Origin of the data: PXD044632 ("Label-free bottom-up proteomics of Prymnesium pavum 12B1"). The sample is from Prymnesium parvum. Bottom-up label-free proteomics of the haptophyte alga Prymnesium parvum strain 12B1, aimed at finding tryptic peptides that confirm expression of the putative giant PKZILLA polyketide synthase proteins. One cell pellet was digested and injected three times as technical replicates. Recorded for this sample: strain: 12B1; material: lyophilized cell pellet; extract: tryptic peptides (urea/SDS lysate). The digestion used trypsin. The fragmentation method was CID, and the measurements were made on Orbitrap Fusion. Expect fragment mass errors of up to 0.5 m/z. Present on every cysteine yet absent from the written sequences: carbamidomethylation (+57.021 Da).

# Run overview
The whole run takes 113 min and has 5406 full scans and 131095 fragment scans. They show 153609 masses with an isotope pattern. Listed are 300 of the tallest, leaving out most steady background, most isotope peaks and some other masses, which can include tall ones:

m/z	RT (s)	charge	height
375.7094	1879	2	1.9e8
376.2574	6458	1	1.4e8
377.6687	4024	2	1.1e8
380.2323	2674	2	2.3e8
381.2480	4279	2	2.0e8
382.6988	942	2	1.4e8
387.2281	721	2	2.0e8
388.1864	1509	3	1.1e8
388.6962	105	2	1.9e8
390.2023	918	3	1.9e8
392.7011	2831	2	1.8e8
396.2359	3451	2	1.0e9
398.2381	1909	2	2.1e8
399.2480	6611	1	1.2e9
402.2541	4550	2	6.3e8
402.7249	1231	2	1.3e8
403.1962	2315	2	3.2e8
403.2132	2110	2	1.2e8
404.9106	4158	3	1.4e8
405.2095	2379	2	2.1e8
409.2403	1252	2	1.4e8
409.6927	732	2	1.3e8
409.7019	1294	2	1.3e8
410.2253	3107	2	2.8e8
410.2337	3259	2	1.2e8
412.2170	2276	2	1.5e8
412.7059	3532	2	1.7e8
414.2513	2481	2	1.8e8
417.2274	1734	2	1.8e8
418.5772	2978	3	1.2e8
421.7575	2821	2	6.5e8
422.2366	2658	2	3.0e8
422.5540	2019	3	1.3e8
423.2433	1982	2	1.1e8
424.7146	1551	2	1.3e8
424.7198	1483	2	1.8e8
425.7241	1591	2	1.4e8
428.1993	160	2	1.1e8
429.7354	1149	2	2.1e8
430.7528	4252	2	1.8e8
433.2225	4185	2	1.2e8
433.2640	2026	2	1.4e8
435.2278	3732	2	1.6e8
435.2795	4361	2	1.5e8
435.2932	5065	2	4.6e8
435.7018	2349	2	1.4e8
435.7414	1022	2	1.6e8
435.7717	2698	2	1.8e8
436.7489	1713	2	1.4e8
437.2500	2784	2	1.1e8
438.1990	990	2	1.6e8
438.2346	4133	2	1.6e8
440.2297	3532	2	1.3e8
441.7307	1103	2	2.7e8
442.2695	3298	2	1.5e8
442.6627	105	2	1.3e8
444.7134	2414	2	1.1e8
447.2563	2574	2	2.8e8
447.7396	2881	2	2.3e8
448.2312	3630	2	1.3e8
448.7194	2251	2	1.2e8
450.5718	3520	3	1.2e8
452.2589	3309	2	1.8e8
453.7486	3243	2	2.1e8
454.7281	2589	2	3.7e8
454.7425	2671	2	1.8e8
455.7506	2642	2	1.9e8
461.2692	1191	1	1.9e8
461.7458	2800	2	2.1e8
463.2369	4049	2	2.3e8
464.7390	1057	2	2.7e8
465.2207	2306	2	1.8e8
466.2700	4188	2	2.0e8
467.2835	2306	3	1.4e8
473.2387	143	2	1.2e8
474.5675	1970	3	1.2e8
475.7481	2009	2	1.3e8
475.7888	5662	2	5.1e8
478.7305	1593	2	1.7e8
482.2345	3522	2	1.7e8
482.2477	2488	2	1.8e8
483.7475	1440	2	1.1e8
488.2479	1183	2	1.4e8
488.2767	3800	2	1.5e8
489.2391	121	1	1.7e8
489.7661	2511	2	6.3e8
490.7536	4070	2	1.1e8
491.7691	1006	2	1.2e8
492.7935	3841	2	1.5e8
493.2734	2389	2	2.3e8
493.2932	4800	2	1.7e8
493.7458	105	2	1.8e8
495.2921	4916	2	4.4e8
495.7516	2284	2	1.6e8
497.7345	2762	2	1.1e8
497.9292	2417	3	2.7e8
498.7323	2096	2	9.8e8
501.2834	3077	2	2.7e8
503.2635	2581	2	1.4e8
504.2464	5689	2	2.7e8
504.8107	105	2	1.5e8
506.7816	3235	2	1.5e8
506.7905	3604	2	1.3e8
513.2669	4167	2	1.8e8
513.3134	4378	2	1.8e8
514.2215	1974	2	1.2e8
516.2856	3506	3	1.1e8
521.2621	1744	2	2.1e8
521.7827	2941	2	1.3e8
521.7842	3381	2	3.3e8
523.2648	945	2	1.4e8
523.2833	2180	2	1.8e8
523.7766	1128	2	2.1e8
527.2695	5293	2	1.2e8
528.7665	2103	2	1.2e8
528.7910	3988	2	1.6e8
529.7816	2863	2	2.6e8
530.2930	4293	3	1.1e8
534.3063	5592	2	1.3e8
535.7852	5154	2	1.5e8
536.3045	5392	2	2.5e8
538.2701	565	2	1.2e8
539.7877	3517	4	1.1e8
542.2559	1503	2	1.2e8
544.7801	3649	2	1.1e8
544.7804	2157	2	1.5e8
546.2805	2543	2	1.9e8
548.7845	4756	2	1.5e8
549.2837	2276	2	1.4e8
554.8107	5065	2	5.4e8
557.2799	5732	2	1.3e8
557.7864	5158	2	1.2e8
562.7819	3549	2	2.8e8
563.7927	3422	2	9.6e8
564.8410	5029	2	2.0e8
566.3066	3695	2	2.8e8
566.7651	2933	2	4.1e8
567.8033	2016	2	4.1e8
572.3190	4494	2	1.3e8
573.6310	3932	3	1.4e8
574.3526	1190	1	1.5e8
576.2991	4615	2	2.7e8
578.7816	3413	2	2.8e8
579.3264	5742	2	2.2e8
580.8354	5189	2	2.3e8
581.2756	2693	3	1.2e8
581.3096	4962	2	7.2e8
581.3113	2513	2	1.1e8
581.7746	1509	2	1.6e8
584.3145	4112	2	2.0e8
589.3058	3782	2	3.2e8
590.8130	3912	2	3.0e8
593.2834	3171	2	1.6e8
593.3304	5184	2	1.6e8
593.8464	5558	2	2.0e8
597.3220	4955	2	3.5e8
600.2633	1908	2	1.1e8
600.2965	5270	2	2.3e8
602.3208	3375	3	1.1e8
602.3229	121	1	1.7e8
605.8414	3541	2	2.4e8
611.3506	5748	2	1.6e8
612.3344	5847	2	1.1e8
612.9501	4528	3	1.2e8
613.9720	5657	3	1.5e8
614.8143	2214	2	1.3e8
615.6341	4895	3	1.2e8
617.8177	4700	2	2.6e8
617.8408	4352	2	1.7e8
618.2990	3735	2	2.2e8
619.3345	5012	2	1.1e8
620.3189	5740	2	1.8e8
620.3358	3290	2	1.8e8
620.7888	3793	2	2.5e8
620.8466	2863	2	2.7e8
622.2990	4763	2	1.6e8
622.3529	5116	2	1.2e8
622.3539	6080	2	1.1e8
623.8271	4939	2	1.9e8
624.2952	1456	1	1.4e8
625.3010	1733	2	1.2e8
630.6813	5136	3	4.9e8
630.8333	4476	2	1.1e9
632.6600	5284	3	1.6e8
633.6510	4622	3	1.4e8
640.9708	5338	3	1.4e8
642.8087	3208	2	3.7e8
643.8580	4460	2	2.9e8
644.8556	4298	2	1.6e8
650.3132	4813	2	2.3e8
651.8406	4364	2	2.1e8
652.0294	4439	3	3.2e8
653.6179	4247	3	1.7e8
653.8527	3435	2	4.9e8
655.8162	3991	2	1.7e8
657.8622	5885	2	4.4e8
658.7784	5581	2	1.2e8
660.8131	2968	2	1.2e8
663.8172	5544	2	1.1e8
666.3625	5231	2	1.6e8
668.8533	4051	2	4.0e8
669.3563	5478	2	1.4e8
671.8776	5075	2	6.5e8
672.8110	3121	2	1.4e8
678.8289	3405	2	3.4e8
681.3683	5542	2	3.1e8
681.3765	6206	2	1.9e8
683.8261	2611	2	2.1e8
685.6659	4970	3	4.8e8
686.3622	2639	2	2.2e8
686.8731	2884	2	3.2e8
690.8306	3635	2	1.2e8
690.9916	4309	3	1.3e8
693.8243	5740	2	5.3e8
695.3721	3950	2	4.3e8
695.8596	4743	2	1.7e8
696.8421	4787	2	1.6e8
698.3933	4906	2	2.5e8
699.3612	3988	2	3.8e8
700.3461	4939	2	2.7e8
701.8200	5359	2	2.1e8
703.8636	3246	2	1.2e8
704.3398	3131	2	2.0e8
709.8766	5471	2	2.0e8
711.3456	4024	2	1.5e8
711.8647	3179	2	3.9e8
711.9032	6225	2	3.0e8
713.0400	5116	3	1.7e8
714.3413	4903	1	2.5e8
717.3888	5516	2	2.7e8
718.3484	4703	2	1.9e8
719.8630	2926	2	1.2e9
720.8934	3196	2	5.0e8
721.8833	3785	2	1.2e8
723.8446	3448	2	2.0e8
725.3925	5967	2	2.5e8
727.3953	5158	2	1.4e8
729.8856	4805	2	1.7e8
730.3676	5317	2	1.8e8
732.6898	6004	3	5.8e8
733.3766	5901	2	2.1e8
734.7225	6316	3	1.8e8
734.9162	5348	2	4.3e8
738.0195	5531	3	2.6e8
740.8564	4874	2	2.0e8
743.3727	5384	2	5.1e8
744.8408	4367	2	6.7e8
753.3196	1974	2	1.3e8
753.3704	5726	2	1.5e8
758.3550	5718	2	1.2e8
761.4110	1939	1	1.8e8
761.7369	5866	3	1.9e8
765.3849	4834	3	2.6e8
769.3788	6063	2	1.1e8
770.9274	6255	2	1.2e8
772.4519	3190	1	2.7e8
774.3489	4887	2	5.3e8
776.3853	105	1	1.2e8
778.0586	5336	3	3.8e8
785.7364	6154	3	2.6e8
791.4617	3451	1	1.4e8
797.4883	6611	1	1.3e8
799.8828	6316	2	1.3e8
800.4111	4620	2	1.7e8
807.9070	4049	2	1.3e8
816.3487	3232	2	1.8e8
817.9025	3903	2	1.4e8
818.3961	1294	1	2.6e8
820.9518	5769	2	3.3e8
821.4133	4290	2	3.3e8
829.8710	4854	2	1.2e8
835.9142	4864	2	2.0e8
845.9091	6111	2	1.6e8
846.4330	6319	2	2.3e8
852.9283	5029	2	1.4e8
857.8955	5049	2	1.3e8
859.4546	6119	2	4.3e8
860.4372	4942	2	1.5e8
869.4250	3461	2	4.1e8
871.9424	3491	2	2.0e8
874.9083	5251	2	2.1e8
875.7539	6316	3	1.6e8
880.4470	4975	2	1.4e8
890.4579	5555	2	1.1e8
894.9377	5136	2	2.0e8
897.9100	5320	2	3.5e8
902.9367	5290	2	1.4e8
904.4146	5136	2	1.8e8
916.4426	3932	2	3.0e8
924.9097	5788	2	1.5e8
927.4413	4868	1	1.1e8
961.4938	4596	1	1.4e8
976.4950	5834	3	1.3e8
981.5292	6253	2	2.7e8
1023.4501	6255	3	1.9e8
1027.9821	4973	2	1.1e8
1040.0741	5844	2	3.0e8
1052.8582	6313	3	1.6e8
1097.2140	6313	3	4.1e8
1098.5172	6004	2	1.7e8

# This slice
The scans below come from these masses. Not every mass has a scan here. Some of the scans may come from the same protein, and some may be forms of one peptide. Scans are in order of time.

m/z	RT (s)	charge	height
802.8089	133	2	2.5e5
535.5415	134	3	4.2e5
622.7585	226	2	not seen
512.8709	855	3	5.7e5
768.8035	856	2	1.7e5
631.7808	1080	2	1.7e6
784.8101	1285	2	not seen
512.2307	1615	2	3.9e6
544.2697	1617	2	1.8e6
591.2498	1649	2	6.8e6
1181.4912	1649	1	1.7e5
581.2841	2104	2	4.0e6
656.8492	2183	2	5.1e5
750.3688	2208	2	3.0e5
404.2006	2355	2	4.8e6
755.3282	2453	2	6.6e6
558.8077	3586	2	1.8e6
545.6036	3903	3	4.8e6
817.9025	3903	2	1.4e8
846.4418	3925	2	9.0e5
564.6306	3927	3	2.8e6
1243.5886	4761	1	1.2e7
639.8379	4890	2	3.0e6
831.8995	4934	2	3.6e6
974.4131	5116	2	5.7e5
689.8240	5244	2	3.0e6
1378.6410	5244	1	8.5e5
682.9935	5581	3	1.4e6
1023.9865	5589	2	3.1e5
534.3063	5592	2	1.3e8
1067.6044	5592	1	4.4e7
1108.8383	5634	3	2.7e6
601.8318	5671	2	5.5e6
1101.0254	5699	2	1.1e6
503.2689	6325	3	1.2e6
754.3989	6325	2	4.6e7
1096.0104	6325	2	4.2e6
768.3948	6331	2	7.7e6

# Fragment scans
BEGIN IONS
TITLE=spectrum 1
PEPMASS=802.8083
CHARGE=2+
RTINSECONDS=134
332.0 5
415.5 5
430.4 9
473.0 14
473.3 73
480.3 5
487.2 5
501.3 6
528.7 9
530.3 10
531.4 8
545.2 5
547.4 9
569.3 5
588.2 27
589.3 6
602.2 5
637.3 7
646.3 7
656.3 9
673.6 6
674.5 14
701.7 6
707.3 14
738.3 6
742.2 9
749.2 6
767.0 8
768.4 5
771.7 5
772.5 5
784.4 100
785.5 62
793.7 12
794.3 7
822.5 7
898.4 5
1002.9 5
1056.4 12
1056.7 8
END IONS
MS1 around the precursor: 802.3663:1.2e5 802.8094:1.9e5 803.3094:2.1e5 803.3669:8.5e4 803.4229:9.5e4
Proposed sequence: TTEGCPHDCSNNGR (confidence 0.99)
What each peak is: 332.0 b3; 480.3 y8^2; 528.7 y9^2; 530.3 y5-NH3; 547.4 y5; 637.3 y11^2; 646.3 b6; 707.3 y6; 793.7 precursor-H2O^2; 822.5 y7; 898.4 b8; 1056.4 y9

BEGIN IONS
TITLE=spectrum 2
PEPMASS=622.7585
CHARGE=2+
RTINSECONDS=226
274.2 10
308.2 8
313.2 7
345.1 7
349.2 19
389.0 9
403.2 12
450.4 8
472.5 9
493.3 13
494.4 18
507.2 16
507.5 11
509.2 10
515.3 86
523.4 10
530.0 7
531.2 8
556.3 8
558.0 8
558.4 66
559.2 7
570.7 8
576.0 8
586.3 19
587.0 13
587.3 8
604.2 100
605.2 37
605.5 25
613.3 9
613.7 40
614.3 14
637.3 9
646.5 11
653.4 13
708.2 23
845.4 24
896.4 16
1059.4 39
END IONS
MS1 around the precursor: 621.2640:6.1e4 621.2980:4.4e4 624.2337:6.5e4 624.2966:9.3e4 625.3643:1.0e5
Proposed sequence: GKYENCGCTR (confidence 0.90)
What each peak is: 349.2 b3; 493.3 y4; 613.7 precursor-H2O^2; 653.4 y5; 896.4 y7; 1059.4 y8

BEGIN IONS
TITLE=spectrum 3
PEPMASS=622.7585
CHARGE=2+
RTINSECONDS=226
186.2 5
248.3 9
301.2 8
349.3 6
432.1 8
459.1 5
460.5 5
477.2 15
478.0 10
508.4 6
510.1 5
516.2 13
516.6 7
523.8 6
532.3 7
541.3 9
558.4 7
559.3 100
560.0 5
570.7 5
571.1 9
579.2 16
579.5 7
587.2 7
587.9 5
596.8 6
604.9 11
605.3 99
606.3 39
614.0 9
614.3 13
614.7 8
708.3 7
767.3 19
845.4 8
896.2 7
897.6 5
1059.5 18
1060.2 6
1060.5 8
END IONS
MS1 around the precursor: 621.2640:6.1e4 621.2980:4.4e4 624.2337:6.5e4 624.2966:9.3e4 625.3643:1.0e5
The same precursor as scan 2 and at about the same time. Shared peaks include that scan's b3, y7 and y8.
Proposed sequence: GKYENCGCTR (confidence 0.90)
What each peak is: 186.2 b2; 349.3 b3; 614.0 precursor-H2O^2; 614.7 precursor-NH3^2; 767.3 y6; 896.2 y7; 1059.5 y8

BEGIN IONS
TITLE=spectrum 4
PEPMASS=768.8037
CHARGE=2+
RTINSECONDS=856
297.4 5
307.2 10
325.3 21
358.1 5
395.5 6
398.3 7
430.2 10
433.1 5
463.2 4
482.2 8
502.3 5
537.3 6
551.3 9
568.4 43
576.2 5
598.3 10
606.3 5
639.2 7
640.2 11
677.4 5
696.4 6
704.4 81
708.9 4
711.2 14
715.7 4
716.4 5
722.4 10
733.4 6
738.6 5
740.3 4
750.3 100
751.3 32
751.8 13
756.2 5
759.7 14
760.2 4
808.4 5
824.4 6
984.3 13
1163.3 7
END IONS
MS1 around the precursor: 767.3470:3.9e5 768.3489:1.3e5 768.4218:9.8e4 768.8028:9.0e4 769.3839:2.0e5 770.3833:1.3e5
Proposed sequence: DCYNCGQAGHQAR (confidence 0.99)
What each peak is: 551.3 y5-NH3; 568.4 y5; 639.2 y6; 711.2 y12^2; 750.3 y7-NH3; 751.3 y7-NH3 isotope; 759.7 precursor-H2O^2; 824.4 y8; 984.3 y9; 1163.3 b10

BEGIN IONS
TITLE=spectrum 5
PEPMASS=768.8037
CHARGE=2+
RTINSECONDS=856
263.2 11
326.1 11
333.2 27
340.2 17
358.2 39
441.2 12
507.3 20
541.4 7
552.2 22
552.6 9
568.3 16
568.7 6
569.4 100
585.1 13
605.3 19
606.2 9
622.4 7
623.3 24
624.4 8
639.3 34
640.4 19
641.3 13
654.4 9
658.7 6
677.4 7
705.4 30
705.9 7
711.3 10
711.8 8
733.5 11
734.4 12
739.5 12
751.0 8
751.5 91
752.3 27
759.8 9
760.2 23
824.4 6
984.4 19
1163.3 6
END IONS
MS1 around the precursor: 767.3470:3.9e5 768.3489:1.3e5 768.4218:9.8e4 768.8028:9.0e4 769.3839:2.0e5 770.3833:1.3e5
The same precursor as scan 4 and at about the same time. The peaks in common include that scan's b10, y5, y6, y8, y9 and y12^2.
Proposed sequence: DCYNCGQAGHQAR (confidence 0.99)
What each peak is: 568.3 y5; 622.4 y6-NH3; 639.3 y6; 640.4 y6 isotope; 711.3 y12^2; 759.8 precursor-H2O^2; 824.4 y8; 984.4 y9; 1163.3 b10

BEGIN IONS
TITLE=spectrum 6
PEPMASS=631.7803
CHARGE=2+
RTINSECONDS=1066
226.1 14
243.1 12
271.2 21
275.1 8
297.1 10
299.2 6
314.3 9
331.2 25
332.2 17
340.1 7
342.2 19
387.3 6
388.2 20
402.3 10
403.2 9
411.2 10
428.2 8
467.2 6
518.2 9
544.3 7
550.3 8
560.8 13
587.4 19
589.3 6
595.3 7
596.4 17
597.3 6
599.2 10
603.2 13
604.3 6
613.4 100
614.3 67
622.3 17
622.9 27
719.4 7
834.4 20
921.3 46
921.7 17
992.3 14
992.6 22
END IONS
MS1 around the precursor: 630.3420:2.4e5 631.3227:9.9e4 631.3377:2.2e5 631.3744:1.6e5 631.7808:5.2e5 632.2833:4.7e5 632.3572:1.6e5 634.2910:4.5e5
Proposed sequence: AAGAASDDSDINR (confidence 0.99)
What each peak is: 243.1 a4; 271.2 b4; 314.3 a5; 342.2 b5; 402.3 y3; 411.2 b6-H2O; 544.3 b7; 560.8 y11^2; 587.4 y5-NH3 or y12-H2O^2; 596.4 y12^2; 622.9 precursor-H2O^2; 719.4 y6; 834.4 y7; 921.3 y8; 992.6 y9

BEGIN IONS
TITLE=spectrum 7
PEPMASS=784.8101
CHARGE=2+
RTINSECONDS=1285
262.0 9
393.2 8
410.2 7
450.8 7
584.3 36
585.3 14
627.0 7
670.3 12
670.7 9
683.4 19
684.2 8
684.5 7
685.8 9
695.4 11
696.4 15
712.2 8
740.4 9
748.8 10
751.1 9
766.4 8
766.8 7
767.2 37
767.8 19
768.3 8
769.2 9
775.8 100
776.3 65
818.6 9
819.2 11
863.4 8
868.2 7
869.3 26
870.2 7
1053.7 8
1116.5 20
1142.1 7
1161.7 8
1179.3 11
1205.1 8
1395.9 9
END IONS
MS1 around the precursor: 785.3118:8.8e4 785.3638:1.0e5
Proposed sequence: ECYSCGEVGHQSR (confidence 0.99)
What each peak is: 262.0 y2 or a2; 584.3 y5; 585.3 y5 isotope; 683.4 y6; 775.8 precursor-H2O^2; 868.2 b7-H2O; 869.3 y8; 870.2 y8 isotope; 1116.5 y10; 1179.3 b10

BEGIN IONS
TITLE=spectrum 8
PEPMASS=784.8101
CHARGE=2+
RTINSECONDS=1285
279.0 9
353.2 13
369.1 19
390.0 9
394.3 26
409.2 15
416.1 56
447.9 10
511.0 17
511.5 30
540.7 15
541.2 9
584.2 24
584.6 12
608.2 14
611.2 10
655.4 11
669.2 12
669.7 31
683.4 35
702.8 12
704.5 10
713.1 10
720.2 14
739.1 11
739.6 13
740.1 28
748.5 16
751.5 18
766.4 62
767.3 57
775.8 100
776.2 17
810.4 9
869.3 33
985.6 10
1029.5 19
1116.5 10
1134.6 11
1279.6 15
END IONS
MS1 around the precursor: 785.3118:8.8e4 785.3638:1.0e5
The same precursor as scan 7 and at about the same time. Shared peaks include scan 7's y5, y6, y8 and y10.
Proposed sequence: ECYSCGEVGHQSR (confidence 0.99)
What each peak is: 584.2 y5; 683.4 y6; 739.1 b6-H2O; 775.8 precursor-H2O^2; 869.3 y8; 1029.5 y9; 1116.5 y10; 1279.6 y11

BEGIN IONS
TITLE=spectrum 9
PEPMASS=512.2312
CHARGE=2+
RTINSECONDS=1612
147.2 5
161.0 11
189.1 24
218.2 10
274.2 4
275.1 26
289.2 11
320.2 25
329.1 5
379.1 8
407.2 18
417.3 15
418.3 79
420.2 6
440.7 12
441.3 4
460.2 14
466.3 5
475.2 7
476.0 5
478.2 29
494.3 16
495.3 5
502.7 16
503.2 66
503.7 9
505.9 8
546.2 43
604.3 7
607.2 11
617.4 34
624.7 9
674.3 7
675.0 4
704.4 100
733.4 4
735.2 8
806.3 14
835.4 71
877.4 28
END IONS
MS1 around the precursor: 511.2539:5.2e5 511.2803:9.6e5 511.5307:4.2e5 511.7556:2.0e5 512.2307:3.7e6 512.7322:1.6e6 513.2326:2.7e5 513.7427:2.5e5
Proposed sequence: GMMSAEQAAK (confidence 0.99)
What each peak is: 147.2 y1; 161.0 a2; 189.1 b2; 218.2 y2; 289.2 y3; 320.2 b3; 379.1 a4; 407.2 b4; 417.3 y4; 418.3 y8^2; 460.2 b5-H2O; 478.2 b5; 503.2 precursor-H2O^2; 546.2 y5; 607.2 b6; 617.4 y6; 704.4 y7; 735.2 b7; 806.3 b8; 835.4 y8; 877.4 b9

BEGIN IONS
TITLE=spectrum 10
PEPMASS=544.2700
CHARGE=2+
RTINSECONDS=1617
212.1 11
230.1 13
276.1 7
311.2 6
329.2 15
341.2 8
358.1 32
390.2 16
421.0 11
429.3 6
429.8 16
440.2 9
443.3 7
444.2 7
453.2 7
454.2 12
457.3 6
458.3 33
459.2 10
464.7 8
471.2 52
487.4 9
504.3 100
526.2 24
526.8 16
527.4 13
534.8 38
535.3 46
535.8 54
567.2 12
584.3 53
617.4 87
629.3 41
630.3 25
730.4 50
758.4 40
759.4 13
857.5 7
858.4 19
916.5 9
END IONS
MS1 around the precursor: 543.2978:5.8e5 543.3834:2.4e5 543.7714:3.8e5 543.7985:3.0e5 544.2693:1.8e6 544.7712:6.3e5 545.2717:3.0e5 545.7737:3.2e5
Proposed sequence: DNQLINNEK (confidence 0.99)
What each peak is: 212.1 b2-H2O; 230.1 b2; 276.1 y2; 341.2 b3-NH3; 358.1 b3; 390.2 y3; 421.0 y7-H2O^2; 429.8 y7^2; 443.3 a4; 453.2 b4-H2O; 454.2 b4-NH3; 471.2 b4; 504.3 y4; 535.3 precursor-H2O^2; 567.2 b5-NH3; 584.3 b5; 617.4 y5; 730.4 y6; 858.4 y7

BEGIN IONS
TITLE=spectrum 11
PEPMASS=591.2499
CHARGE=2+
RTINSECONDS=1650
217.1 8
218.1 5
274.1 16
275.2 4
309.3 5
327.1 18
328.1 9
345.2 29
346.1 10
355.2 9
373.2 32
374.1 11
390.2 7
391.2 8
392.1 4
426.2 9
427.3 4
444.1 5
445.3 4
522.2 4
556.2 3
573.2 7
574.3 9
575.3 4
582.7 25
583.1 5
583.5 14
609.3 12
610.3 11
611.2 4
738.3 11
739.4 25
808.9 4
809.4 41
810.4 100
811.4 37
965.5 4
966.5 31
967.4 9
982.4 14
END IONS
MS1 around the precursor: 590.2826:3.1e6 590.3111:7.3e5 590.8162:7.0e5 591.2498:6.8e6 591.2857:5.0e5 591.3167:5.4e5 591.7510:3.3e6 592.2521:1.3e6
Proposed sequence: TDGVAESDEMK (confidence 0.99)
What each peak is: 217.1 b2; 274.1 b3; 345.2 a4; 355.2 b4-H2O; 373.2 b4; 374.1 b4 isotope; 390.2 y3-NH3; 426.2 b5-H2O; 427.3 b5-H2O isotope; 444.1 b5; 522.2 y4; 573.2 b6; 609.3 y5; 738.3 y6; 809.4 y7; 965.5 y9

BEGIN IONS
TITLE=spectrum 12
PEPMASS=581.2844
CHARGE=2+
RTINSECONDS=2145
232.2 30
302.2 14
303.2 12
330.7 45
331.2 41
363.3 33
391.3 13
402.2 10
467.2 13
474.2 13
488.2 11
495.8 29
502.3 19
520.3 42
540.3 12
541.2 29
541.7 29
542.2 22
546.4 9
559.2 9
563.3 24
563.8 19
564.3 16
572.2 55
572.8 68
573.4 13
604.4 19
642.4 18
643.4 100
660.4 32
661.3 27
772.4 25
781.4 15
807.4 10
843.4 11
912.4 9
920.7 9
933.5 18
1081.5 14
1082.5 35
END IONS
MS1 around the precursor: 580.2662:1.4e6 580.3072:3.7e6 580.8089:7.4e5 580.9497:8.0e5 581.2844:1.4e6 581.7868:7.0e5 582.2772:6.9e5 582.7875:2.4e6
Proposed sequence: EVSNQQLMGR (confidence 0.90)
What each peak is: 232.2 y2; 363.3 y3; 402.2 a4; 467.2 y8^2; 540.3 b5-H2O; 541.2 b5-NH3; 572.2 precursor-H2O^2; 604.4 y5; 781.4 b7-H2O; 912.4 b8-H2O; 933.5 y8

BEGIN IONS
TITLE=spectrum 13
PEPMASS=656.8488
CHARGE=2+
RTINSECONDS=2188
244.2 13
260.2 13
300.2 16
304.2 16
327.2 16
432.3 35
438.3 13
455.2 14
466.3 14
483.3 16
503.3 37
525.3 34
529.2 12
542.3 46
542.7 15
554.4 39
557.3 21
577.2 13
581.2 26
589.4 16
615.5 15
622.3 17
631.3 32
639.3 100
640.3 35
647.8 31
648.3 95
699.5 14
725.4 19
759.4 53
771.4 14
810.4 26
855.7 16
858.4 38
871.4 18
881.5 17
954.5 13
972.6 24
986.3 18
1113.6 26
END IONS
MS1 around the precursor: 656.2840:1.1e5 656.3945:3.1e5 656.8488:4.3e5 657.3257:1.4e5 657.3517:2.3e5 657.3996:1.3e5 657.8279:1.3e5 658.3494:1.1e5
Proposed sequence: AALAQVQQAQER (confidence 0.99)
What each peak is: 304.2 y2; 327.2 b4; 432.3 y3; 438.3 b5-NH3; 455.2 b5; 503.3 y4; 529.2 y9^2; 554.4 b6; 631.3 y5; 648.3 precursor-H2O^2; 759.4 y6; 810.4 b8; 858.4 y7; 881.5 b9

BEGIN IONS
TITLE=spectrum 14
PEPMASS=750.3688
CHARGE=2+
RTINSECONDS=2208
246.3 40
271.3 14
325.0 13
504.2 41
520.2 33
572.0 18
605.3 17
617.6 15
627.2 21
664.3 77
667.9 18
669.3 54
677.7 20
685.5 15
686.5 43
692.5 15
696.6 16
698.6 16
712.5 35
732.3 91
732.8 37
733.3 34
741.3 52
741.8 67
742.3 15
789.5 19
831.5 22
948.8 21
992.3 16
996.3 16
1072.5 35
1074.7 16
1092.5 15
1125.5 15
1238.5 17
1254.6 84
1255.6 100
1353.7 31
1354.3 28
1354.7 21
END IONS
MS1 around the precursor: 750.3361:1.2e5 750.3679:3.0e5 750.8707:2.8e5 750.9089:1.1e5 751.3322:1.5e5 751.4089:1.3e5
Proposed sequence: VYYSRPTEEEVK (confidence 0.80)
What each peak is: 246.3 y2; 504.2 y4; 669.3 b5; 741.8 precursor-H2O^2; 831.5 y7; 996.3 b8; 1074.7 y9; 1125.5 b9; 1254.6 b10; 1353.7 b11

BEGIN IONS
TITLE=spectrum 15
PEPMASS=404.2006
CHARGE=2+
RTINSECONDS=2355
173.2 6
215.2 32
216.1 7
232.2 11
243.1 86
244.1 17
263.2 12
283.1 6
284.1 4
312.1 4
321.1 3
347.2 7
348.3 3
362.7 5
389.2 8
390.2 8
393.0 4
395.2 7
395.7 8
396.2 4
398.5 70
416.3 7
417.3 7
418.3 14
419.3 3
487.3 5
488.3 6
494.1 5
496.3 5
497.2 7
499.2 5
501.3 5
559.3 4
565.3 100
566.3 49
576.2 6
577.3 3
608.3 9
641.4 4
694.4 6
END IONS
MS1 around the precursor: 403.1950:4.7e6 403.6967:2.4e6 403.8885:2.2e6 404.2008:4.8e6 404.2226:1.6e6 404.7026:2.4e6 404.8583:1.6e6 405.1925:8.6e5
Proposed sequence: IEFADGR (confidence 0.90)
What each peak is: 215.2 a2; 232.2 y2; 243.1 b2; 347.2 y3; 390.2 b3; 395.2 precursor-H2O^2; 418.3 y4; 419.3 y4 isotope; 565.3 y5; 566.3 y5 isotope; 576.2 b5; 694.4 y6

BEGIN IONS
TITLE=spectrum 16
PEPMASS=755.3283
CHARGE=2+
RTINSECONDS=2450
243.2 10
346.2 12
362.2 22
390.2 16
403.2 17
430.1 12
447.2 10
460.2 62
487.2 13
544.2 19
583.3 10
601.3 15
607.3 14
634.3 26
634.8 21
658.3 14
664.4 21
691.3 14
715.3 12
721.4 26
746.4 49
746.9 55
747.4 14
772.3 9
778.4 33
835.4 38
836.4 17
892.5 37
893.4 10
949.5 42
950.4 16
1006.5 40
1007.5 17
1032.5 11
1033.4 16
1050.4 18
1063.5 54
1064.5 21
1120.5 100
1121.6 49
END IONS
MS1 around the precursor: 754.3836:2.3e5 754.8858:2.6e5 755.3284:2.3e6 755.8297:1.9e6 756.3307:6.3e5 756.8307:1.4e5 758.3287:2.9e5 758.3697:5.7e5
Proposed sequence: AGNFGGGGGGGGGFGGGGGR (confidence 0.99)
What each peak is: 243.2 b3; 346.2 y4; 362.2 a4; 390.2 b4; 403.2 y5; 430.1 b5-NH3; 447.2 b5; 460.2 y6; 487.2 b6-NH3; 544.2 b7-NH3; 601.3 b8-NH3; 607.3 y7; 634.3 y17^2; 658.3 b9-NH3; 664.4 y8; 691.3 y18^2; 715.3 b10-NH3; 721.4 y9; 746.4 precursor-H2O^2; 772.3 b11-NH3; 778.4 y10; 835.4 y11; 836.4 y11 isotope; 892.5 y12; 893.4 y12 isotope; 949.5 y13; 950.4 y13 isotope; 1006.5 y14; 1007.5 y14 isotope; 1032.5 b14-H2O; 1033.4 b14-NH3; 1050.4 b14; 1063.5 y15; 1064.5 y15 isotope; 1120.5 y16; 1121.6 y16 isotope

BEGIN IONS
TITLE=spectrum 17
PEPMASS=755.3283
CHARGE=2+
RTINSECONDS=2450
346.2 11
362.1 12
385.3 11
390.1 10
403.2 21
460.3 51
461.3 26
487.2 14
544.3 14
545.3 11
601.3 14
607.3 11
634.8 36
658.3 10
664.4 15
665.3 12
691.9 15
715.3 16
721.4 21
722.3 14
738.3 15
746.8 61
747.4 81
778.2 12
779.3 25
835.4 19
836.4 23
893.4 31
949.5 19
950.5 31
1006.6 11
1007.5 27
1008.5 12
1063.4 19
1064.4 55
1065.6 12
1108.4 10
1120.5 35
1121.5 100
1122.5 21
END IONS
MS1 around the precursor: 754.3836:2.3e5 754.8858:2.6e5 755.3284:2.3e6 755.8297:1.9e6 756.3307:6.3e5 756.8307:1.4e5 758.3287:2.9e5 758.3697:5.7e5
Same precursor as scan 16 and at about the same time. Recurring here: that scan's y7, y8, y9, y11, y13, y14, y15 and y16.
Proposed sequence: AGNFGGGGGGGGGFGGGGGR (confidence 0.99)
What each peak is: 346.2 y4; 385.3 y5-H2O; 390.1 b4; 403.2 y5; 460.3 y6; 487.2 b6-NH3; 544.3 b7-NH3; 601.3 b8-NH3; 607.3 y7; 658.3 b9-NH3; 664.4 y8; 715.3 b10-NH3; 721.4 y9; 746.8 precursor-H2O^2; 835.4 y11; 949.5 y13; 1006.6 y14; 1063.4 y15; 1120.5 y16

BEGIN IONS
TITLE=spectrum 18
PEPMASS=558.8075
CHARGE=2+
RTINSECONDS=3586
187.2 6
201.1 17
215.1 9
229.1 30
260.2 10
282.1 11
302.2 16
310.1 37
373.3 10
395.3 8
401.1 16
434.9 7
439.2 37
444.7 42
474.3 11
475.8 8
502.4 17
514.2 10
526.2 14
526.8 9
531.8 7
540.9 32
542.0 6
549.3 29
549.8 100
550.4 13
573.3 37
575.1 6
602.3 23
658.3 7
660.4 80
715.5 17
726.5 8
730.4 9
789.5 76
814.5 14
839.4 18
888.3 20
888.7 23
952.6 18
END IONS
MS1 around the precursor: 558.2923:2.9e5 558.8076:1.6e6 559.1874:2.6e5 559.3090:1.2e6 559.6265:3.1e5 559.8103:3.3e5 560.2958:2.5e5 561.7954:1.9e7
Proposed sequence: EVVESAEILK (confidence 0.99)
What each peak is: 201.1 a2; 229.1 b2; 260.2 y2; 310.1 b3-H2O; 373.3 y3; 395.3 y7^2; 439.2 b4-H2O; 444.7 y8^2; 502.4 y4; 526.2 b5-H2O; 549.8 precursor-H2O^2; 573.3 y5; 660.4 y6; 726.5 b7-H2O; 789.5 y7; 839.4 b8-H2O

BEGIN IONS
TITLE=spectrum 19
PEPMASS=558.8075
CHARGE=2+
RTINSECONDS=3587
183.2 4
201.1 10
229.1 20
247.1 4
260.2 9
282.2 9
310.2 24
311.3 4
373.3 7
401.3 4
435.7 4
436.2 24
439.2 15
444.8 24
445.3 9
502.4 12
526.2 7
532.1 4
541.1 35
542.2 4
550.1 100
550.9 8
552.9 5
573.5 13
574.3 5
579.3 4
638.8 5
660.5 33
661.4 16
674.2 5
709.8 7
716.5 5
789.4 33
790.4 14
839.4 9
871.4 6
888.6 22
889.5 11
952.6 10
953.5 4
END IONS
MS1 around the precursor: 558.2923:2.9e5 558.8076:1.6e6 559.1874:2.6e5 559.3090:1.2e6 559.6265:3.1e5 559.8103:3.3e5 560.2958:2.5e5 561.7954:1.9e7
Same precursor as scan 18 and at about the same time. The peaks in common include scan 18's b2, y2, y3, y4, y5, y6, y7 and y8^2.
Proposed sequence: EVVESAEILK (confidence 0.99)
What each peak is: 201.1 a2; 229.1 b2; 260.2 y2; 310.2 b3-H2O; 373.3 y3; 439.2 b4-H2O; 444.8 y8^2; 502.4 y4; 526.2 b5-H2O; 550.1 precursor-H2O^2; 573.5 y5; 574.3 y5 isotope; 660.5 y6; 661.4 y6 isotope; 789.4 y7; 790.4 y7 isotope; 839.4 b8-H2O; 888.6 y8; 889.5 y8 isotope; 952.6 b9-H2O; 953.5 b9-H2O isotope

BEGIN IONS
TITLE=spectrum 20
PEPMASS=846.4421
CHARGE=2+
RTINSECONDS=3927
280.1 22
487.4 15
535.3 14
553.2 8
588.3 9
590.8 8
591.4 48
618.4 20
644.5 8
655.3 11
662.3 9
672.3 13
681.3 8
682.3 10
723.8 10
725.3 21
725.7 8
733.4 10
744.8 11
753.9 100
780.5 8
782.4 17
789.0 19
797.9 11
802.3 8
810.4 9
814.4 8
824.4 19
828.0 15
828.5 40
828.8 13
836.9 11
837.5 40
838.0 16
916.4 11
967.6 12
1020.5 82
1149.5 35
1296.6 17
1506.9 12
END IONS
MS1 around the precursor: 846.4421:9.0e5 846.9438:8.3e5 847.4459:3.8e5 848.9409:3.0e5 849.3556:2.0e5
Proposed sequence: NAPLFEPVVHSTQRP (confidence 0.99)
What each peak is: 553.2 b10^2; 588.3 y5; 655.3 b6-NH3; 672.3 b6; 725.3 y6; 744.8 y13-H2O^2; 753.9 y13^2; 789.0 b14^2; 824.4 y7; 837.5 precursor-H2O^2; 967.6 b9; 1020.5 y9; 1149.5 y10; 1296.6 y11; 1506.9 y13

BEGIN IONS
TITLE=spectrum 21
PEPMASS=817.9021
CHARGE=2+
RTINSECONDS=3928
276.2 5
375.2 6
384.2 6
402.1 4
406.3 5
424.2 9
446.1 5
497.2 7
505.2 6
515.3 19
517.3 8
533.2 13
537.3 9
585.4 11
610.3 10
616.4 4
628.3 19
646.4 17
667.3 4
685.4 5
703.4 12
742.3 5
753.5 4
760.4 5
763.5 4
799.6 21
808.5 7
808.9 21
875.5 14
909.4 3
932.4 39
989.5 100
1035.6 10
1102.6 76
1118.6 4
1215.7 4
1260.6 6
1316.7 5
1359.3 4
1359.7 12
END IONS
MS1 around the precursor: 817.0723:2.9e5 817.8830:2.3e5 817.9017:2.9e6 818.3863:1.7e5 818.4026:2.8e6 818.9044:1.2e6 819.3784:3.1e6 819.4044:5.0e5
Proposed sequence: GCTTIIGGGDSVAAVEK (confidence 0.99)
What each peak is: 276.2 y2; 375.2 y3; 402.1 b4-H2O; 505.2 a5; 515.3 b5-H2O; 517.3 y5; 533.2 b5; 616.4 y6; 628.3 b6-H2O; 646.4 b6; 703.4 b7 or y7; 742.3 b8-H2O; 760.4 b8; 808.9 precursor-H2O^2; 875.5 y9; 932.4 y10; 989.5 y11; 1102.6 y12; 1118.6 b12; 1215.7 y13; 1260.6 b14; 1316.7 y14; 1359.7 b15

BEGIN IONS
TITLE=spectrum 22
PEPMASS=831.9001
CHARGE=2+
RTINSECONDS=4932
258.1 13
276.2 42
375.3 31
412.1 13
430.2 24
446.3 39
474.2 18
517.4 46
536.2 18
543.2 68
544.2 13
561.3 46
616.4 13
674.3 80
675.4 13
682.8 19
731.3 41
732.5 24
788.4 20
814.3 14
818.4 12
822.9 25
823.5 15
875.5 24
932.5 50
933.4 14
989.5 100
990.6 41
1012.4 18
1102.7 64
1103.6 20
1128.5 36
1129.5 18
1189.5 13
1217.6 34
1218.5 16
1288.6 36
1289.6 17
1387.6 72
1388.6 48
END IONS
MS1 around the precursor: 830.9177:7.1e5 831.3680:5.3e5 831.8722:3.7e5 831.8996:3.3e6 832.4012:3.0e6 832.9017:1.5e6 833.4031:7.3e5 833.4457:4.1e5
Against scan 21, this peptide measures about 28.00 Da heavier. The peaks in common include that scan's y2, y3, y5, y6, y9, y10, y11 and y12. Moved by the same mass: that scan's b5 to 561.3, b6 to 674.3, b8 to 788.4, b14 to 1288.6, b15 to 1387.6.
Proposed sequence: (fo)-GCTTIIGGGDSVAAVEK (confidence 0.90)
What each peak is: 258.1 y2-H2O; 276.2 y2; 375.3 y3; 430.2 b4-H2O; 446.3 y4; 517.4 y5; 543.2 b5-H2O; 544.2 b5-H2O isotope; 561.3 b5; 616.4 y6; 674.3 b6; 675.4 b6 isotope; 731.3 b7; 732.5 b7 isotope; 788.4 b8; 818.4 y8; 822.9 precursor-H2O^2; 875.5 y9; 932.5 y10; 933.4 y10 isotope; 989.5 y11; 990.6 y11 isotope; 1102.7 y12; 1103.6 y12 isotope; 1128.5 b12-H2O; 1129.5 b12-H2O isotope; 1217.6 b13; 1218.5 b13 isotope; 1288.6 b14; 1289.6 b14 isotope; 1387.6 b15; 1388.6 b15 isotope

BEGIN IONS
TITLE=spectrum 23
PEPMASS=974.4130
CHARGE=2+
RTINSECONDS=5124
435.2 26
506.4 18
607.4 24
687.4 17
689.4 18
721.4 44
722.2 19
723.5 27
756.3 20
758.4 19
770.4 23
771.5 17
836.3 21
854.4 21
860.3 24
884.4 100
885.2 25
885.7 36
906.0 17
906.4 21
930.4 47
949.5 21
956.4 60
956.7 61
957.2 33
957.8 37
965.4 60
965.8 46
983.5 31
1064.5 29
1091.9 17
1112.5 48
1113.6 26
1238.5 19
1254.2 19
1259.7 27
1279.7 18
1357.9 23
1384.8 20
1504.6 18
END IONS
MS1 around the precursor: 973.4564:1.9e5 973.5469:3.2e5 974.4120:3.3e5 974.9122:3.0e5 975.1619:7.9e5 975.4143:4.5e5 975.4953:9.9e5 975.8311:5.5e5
Proposed sequence: IESDEDFEVYNTAMER (confidence 0.99)
What each peak is: 435.2 y3; 506.4 y4; 607.4 y5; 689.4 b6; 721.4 y6; 722.2 y6 isotope; 836.3 b7; 884.4 y7; 885.2 y7 isotope; 965.8 precursor-H2O^2; 983.5 y8; 1064.5 b9; 1112.5 y9; 1113.6 y9 isotope; 1259.7 y10

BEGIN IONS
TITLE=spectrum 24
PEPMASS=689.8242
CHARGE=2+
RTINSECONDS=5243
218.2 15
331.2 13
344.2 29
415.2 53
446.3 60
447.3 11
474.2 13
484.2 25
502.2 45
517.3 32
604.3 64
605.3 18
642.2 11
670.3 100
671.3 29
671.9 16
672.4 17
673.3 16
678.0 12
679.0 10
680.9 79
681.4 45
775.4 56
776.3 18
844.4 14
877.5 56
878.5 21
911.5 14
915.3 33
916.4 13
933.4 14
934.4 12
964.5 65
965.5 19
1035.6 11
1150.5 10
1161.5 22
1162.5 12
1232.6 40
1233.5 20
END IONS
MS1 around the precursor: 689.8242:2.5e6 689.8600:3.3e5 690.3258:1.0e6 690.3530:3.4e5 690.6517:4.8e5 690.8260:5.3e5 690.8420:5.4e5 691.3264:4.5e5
Proposed sequence: (ac)-SVDASWSSADLAK (confidence 0.99)
What each peak is: 218.2 y2; 331.2 y3; 344.2 b3; 415.2 b4; 446.3 y4; 447.3 y4 isotope; 474.2 a5; 484.2 b5-H2O; 502.2 b5; 517.3 y5; 604.3 y6; 605.3 y6 isotope; 670.3 b6-H2O; 671.3 b6-H2O isotope; 680.9 precursor-H2O^2; 775.4 b7; 776.3 b7 isotope; 844.4 b8-H2O; 877.5 y8; 878.5 y8 isotope; 915.3 b9-H2O; 916.4 b9-H2O isotope; 933.4 b9; 964.5 y9; 965.5 y9 isotope; 1035.6 y10; 1150.5 y11; 1161.5 b11; 1162.5 b11 isotope; 1232.6 b12; 1233.5 b12 isotope

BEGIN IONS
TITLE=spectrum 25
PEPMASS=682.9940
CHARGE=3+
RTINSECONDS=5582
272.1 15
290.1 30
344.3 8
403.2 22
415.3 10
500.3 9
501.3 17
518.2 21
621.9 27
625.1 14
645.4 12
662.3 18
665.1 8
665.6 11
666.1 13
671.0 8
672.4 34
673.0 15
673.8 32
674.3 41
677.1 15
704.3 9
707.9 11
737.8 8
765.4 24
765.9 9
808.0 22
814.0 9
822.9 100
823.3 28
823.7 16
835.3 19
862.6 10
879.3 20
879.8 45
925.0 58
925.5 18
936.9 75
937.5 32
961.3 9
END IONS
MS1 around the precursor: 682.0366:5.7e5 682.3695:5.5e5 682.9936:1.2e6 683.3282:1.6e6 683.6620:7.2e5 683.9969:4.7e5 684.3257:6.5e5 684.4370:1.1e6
Proposed sequence: SSDLDDATGYWHVVPLSGK (confidence 0.99)
What each peak is: 272.1 b3-H2O; 290.1 b3; 403.2 b4; 415.3 y11^3; 500.3 b5-H2O; 501.3 y5; 518.2 b5; 621.9 y11^2; 625.1 y17^3; 672.4 y12^2; 677.1 precursor-H2O^3; 704.3 b7; 707.9 y13^2; 765.4 y14^2; 823.3 y15^2; 879.8 y16^2; 936.9 y17^2

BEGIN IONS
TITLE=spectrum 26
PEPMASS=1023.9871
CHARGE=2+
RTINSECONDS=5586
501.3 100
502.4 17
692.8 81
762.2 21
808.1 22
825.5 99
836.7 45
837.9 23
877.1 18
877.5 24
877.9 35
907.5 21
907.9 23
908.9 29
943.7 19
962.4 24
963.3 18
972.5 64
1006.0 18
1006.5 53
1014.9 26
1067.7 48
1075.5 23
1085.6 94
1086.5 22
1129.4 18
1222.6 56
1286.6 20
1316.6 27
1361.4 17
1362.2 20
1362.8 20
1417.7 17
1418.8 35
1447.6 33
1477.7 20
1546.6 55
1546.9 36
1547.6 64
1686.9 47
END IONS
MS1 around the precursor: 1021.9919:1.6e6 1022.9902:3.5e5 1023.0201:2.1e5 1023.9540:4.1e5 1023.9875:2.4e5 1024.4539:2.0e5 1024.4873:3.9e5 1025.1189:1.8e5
Proposed sequence: SSDLDDATGYWHVVPLSGK (confidence 0.60)
What each peak is: 501.3 y5; 502.4 y5 isotope; 836.7 y8; 1014.9 precursor-H2O^2; 1447.6 b13; 1546.6 b14

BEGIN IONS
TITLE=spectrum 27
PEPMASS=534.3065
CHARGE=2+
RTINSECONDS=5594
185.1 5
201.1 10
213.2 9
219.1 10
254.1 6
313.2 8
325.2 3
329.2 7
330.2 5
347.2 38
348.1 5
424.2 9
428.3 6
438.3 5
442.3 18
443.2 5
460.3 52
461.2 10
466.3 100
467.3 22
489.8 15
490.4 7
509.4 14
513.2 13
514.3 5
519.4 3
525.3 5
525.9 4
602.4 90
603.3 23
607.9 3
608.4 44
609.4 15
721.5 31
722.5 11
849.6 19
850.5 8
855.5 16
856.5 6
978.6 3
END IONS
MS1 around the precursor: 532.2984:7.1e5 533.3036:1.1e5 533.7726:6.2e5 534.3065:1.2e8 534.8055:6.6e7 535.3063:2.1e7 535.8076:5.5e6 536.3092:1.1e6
Proposed sequence: VLPGVAALQEA (confidence 0.99)
What each peak is: 185.1 a2; 201.1 y2-H2O; 213.2 b2; 219.1 y2; 329.2 y3-H2O; 347.2 y3; 438.3 a5; 442.3 y4-H2O; 460.3 y4; 461.2 y4 isotope; 466.3 b5; 467.3 b5 isotope; 509.4 a6; 513.2 y5-H2O; 519.4 b6-H2O; 525.3 precursor-H2O^2; 602.4 y6; 603.3 y6 isotope; 608.4 b7; 609.4 b7 isotope; 721.5 b8; 722.5 b8 isotope; 849.6 b9; 850.5 b9 isotope; 855.5 y9; 856.5 y9 isotope; 978.6 b10

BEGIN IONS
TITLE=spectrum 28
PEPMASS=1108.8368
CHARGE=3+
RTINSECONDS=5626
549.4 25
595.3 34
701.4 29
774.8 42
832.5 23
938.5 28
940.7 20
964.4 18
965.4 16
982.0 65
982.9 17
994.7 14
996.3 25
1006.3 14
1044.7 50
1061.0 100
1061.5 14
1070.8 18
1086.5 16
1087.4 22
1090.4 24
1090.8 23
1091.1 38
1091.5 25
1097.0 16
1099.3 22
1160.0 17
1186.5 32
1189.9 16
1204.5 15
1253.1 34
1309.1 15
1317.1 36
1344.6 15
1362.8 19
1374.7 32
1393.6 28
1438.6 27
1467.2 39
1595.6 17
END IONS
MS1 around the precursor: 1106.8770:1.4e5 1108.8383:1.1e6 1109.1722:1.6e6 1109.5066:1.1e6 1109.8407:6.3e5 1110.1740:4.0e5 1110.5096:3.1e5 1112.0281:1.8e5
Proposed sequence: GGGGYGGADQGEVVGTSPDDFPDLNFGQRPTTR (confidence 0.90)
What each peak is: 595.3 y10^2; 701.4 y12^2; 774.8 y13^2; 832.5 y14^2; 938.5 y16^2; 940.7 y26^3; 982.0 y17^2; 1006.3 b12; 1061.0 y19^2; 1087.4 b13-H2O; 1160.0 y21^2; 1186.5 b14-H2O; 1204.5 b14; 1253.1 y23^2; 1317.1 y24^2; 1344.6 b16-H2O; 1362.8 b16; 1374.7 y25^2; 1438.6 y27^2; 1467.2 y28^2

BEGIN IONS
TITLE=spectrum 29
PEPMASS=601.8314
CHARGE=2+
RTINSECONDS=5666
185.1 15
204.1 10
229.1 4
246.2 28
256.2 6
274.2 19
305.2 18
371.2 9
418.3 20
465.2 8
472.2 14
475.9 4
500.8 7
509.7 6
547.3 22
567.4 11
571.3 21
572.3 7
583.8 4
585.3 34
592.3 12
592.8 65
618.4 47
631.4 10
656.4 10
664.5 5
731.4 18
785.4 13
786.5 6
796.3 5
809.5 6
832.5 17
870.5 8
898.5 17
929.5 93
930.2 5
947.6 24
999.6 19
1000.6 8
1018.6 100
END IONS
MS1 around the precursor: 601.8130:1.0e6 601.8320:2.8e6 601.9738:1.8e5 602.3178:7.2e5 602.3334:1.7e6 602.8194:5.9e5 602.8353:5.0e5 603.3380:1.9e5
Proposed sequence: AIADTLAELTGK (confidence 0.99)
What each peak is: 185.1 b2; 204.1 y2; 256.2 b3; 305.2 y3; 371.2 b4; 418.3 y4; 472.2 b5; 500.8 y10-H2O^2; 509.7 y10^2; 547.3 y5; 567.4 b6-H2O; 585.3 b6; 592.8 precursor-H2O^2; 618.4 y6; 656.4 b7; 731.4 y7; 785.4 b8; 786.5 b8 isotope; 832.5 y8; 870.5 a9; 898.5 b9; 929.5 y9-H2O; 947.6 y9; 999.6 b10; 1018.6 y10

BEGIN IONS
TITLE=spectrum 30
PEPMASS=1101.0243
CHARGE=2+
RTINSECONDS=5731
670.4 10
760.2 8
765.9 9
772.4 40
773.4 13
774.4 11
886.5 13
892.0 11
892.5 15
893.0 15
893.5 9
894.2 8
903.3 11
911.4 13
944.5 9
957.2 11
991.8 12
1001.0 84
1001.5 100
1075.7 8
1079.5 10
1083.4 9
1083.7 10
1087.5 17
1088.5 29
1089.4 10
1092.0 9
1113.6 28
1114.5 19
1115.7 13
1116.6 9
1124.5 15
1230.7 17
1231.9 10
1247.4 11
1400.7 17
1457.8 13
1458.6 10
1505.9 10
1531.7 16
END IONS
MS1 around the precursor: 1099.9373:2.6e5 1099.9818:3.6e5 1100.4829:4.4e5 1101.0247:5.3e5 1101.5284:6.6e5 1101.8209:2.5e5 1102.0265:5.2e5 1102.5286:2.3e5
Proposed sequence: SIPEGWMGLDNGPASTAEIQK (confidence 0.90)
What each peak is: 670.4 b6; 944.5 y9; 1001.0 y19^2; 1001.5 y10; 1092.0 precursor-H2O^2; 1115.7 y11; 1116.6 y11 isotope; 1230.7 y12; 1400.7 y14; 1531.7 y15

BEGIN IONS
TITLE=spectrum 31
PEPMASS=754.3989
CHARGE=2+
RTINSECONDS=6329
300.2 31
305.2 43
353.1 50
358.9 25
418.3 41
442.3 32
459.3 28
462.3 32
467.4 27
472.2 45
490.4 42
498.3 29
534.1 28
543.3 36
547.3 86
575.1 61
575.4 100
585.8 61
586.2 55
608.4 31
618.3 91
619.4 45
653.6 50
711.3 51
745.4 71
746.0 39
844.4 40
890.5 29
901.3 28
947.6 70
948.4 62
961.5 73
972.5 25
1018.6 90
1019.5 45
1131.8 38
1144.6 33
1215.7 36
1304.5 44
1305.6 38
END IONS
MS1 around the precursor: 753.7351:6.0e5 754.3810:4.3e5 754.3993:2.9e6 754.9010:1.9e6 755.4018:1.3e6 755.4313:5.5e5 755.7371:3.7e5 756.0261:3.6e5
Compared with scan 29, this peptide measures about 305.13 Da heavier. Recurring here: that scan's y3, y4, y5, y6, y9 and y10. Moved by the same mass: that scan's b2 to 490.4 (b5 here), b6 to 890.5 (b9 here), b7 to 961.5 (b10 here).
Proposed sequence: GTFAIADTLAELTGK (confidence 0.99)
What each peak is: 305.2 y3; 418.3 y4; 462.3 a5; 472.2 b5-H2O; 490.4 b5; 543.3 b6-H2O; 547.3 y5; 618.3 y6; 619.4 y6 isotope; 745.4 precursor-H2O^2; 890.5 b9; 947.6 y9; 961.5 b10; 1018.6 y10; 1019.5 y10 isotope; 1131.8 y11

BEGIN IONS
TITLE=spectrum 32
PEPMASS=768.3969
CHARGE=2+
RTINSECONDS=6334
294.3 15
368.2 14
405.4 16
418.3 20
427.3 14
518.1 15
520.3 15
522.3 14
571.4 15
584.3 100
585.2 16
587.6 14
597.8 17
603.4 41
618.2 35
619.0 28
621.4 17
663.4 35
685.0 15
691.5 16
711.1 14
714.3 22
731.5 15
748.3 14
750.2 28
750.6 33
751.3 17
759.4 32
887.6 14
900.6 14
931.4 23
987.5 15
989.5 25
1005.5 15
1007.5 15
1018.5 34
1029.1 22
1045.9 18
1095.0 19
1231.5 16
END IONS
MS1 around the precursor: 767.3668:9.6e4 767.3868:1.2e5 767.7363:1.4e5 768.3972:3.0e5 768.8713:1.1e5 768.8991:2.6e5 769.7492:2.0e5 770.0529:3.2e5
Compared with scan 31, this peptide measures about 28.00 Da heavier. Shared peaks include scan 31's y4, y6 and y10. Moved by the same mass: that scan's b5 to 518.1, b10 to 989.5.
Proposed sequence: (fo)-GTFAIADTLAELTGK (confidence 0.85)
What each peak is: 405.4 b4; 418.3 y4; 518.1 b5; 571.4 b6-H2O; 618.2 y6; 714.3 y7-NH3; 731.5 y7; 759.4 precursor-H2O^2; 989.5 b10; 1018.5 y10; 1231.5 b12

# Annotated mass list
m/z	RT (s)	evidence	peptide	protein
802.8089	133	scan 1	TTEGCPHDCSNNGR	EGF-like domain-containing protein (A0AB34JZT0)
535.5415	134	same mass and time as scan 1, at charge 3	TTEGCPHDCSNNGR	EGF-like domain-containing protein (A0AB34JZT0)
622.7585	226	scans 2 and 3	GKYENCGCTR	Uncharacterized protein (A0AB34K6Y4)
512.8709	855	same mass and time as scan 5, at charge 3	DCYNCGQAGHQAR	CCHC-type domain-containing protein (A0AB34JXZ9)
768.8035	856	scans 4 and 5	DCYNCGQAGHQAR	CCHC-type domain-containing protein (A0AB34JXZ9)
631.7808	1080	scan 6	AAGAASDDSDINR	N-acylglucosamine 2-epimerase (A0AB34IQM0)
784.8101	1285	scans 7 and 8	ECYSCGEVGHQSR	CCHC-type domain-containing protein (A0AB34JXZ9)
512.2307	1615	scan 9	GMMSAEQAAK	CCHC-type domain-containing protein (A0AB34JXZ9)
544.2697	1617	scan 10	DNQLINNEK	N-acylglucosamine 2-epimerase (A0AB34IQM0)
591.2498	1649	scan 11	TDGVAESDEMK	CCHC-type domain-containing protein (A0AB34JXZ9)
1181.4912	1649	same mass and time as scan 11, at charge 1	TDGVAESDEMK	CCHC-type domain-containing protein (A0AB34JXZ9)
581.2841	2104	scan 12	EVSNQQLMGR	Thioredoxin domain-containing protein (A0AB34JBU3)
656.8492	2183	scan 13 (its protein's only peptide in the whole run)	AALAQVQQAQER	Nucleosome assembly protein (A0AB34IAG3) (rests on one peptide)
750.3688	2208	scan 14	VYYSRPTEEEVK (uncertain)	Thioredoxin domain-containing protein (A0AB34JBU3), if the peptide is right
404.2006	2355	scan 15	IEFADGR	CCHC-type domain-containing protein (A0AB34JXZ9)
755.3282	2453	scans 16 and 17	AGNFGGGGGGGGGFGGGGGR	CCHC-type domain-containing protein (A0AB34JXZ9)
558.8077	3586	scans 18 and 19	EVVESAEILK	Uncharacterized protein (A0AB34K6Y4)
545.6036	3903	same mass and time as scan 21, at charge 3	GCTTIIGGGDSVAAVEK	Phosphoglycerate kinase (A0AB34JJ34)
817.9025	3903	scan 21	GCTTIIGGGDSVAAVEK	Phosphoglycerate kinase (A0AB34JJ34)
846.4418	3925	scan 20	NAPLFEPVVHSTQRP	EGF-like domain-containing protein (A0AB34JZT0)
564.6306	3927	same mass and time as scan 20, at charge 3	NAPLFEPVVHSTQRP	EGF-like domain-containing protein (A0AB34JZT0)
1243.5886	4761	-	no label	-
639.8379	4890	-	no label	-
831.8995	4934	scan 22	(fo)-GCTTIIGGGDSVAAVEK	Phosphoglycerate kinase (A0AB34JJ34)
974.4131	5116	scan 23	IESDEDFEVYNTAMER	Uncharacterized protein (A0AB34K6Y4)
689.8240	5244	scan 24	(ac)-SVDASWSSADLAK	CCHC-type domain-containing protein (A0AB34JXZ9)
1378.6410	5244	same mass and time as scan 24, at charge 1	(ac)-SVDASWSSADLAK	CCHC-type domain-containing protein (A0AB34JXZ9)
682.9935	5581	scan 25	SSDLDDATGYWHVVPLSGK	Coenzyme Q-binding protein COQ10 START domain-containing protein (A0AB34JWG1)
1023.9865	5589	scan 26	SSDLDDATGYWHVVPLSGK (uncertain)	Coenzyme Q-binding protein COQ10 START domain-containing protein (A0AB34JWG1), if the peptide is right
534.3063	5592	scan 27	VLPGVAALQEA	Phosphoglycerate kinase (A0AB34JJ34)
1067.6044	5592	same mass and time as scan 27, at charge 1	VLPGVAALQEA	Phosphoglycerate kinase (A0AB34JJ34)
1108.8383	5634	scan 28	GGGGYGGADQGEVVGTSPDDFPDLNFGQRPTTR	CCHC-type domain-containing protein (A0AB34JXZ9)
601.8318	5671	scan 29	AIADTLAELTGK	Phosphoglycerate kinase (A0AB34JJ34)
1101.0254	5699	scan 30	SIPEGWMGLDNGPASTAEIQK	Phosphoglycerate kinase (A0AB34JJ34)
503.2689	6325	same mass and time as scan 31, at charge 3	GTFAIADTLAELTGK	Phosphoglycerate kinase (A0AB34JJ34)
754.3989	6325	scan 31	GTFAIADTLAELTGK	Phosphoglycerate kinase (A0AB34JJ34)
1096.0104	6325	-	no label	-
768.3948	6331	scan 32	(fo)-GTFAIADTLAELTGK	Phosphoglycerate kinase (A0AB34JJ34)

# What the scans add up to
- Scans 1 and 20: 2 peptides of EGF-like domain-containing protein (AB1Y20_015104, A0AB34JZT0). These scans cover residues 285-298 and 413-427 of its 427 residues.
- Scans 2, 3, 18, 19 and 23: 3 peptides of Uncharacterized protein (AB1Y20_009984, A0AB34K6Y4). These scans cover residues 137-146, 178-193 and 244-253 of its 264 residues.
- Scans 4, 5, 7, 8, 9, 11, 15, 16, 17, 24 and 28: 8 peptides of CCHC-type domain-containing protein (AB1Y20_015513, A0AB34JXZ9). These scans cover residues 2-14, 86-106, 118-124, 170-202, 219-231 and 275-307 of its 310 residues.
- Scans 6 and 10: 2 peptides of N-acylglucosamine 2-epimerase (AB1Y20_012223, A0AB34IQM0). These scans cover residues 158-170 and 399-407 of its 430 residues.
- Scans 21, 22, 27, 29, 30, 31 and 32: 5 peptides of Phosphoglycerate kinase (AB1Y20_022475, A0AB34JJ34). These scans cover residues 373-393, 418-449 and 474-484 of its 484 residues.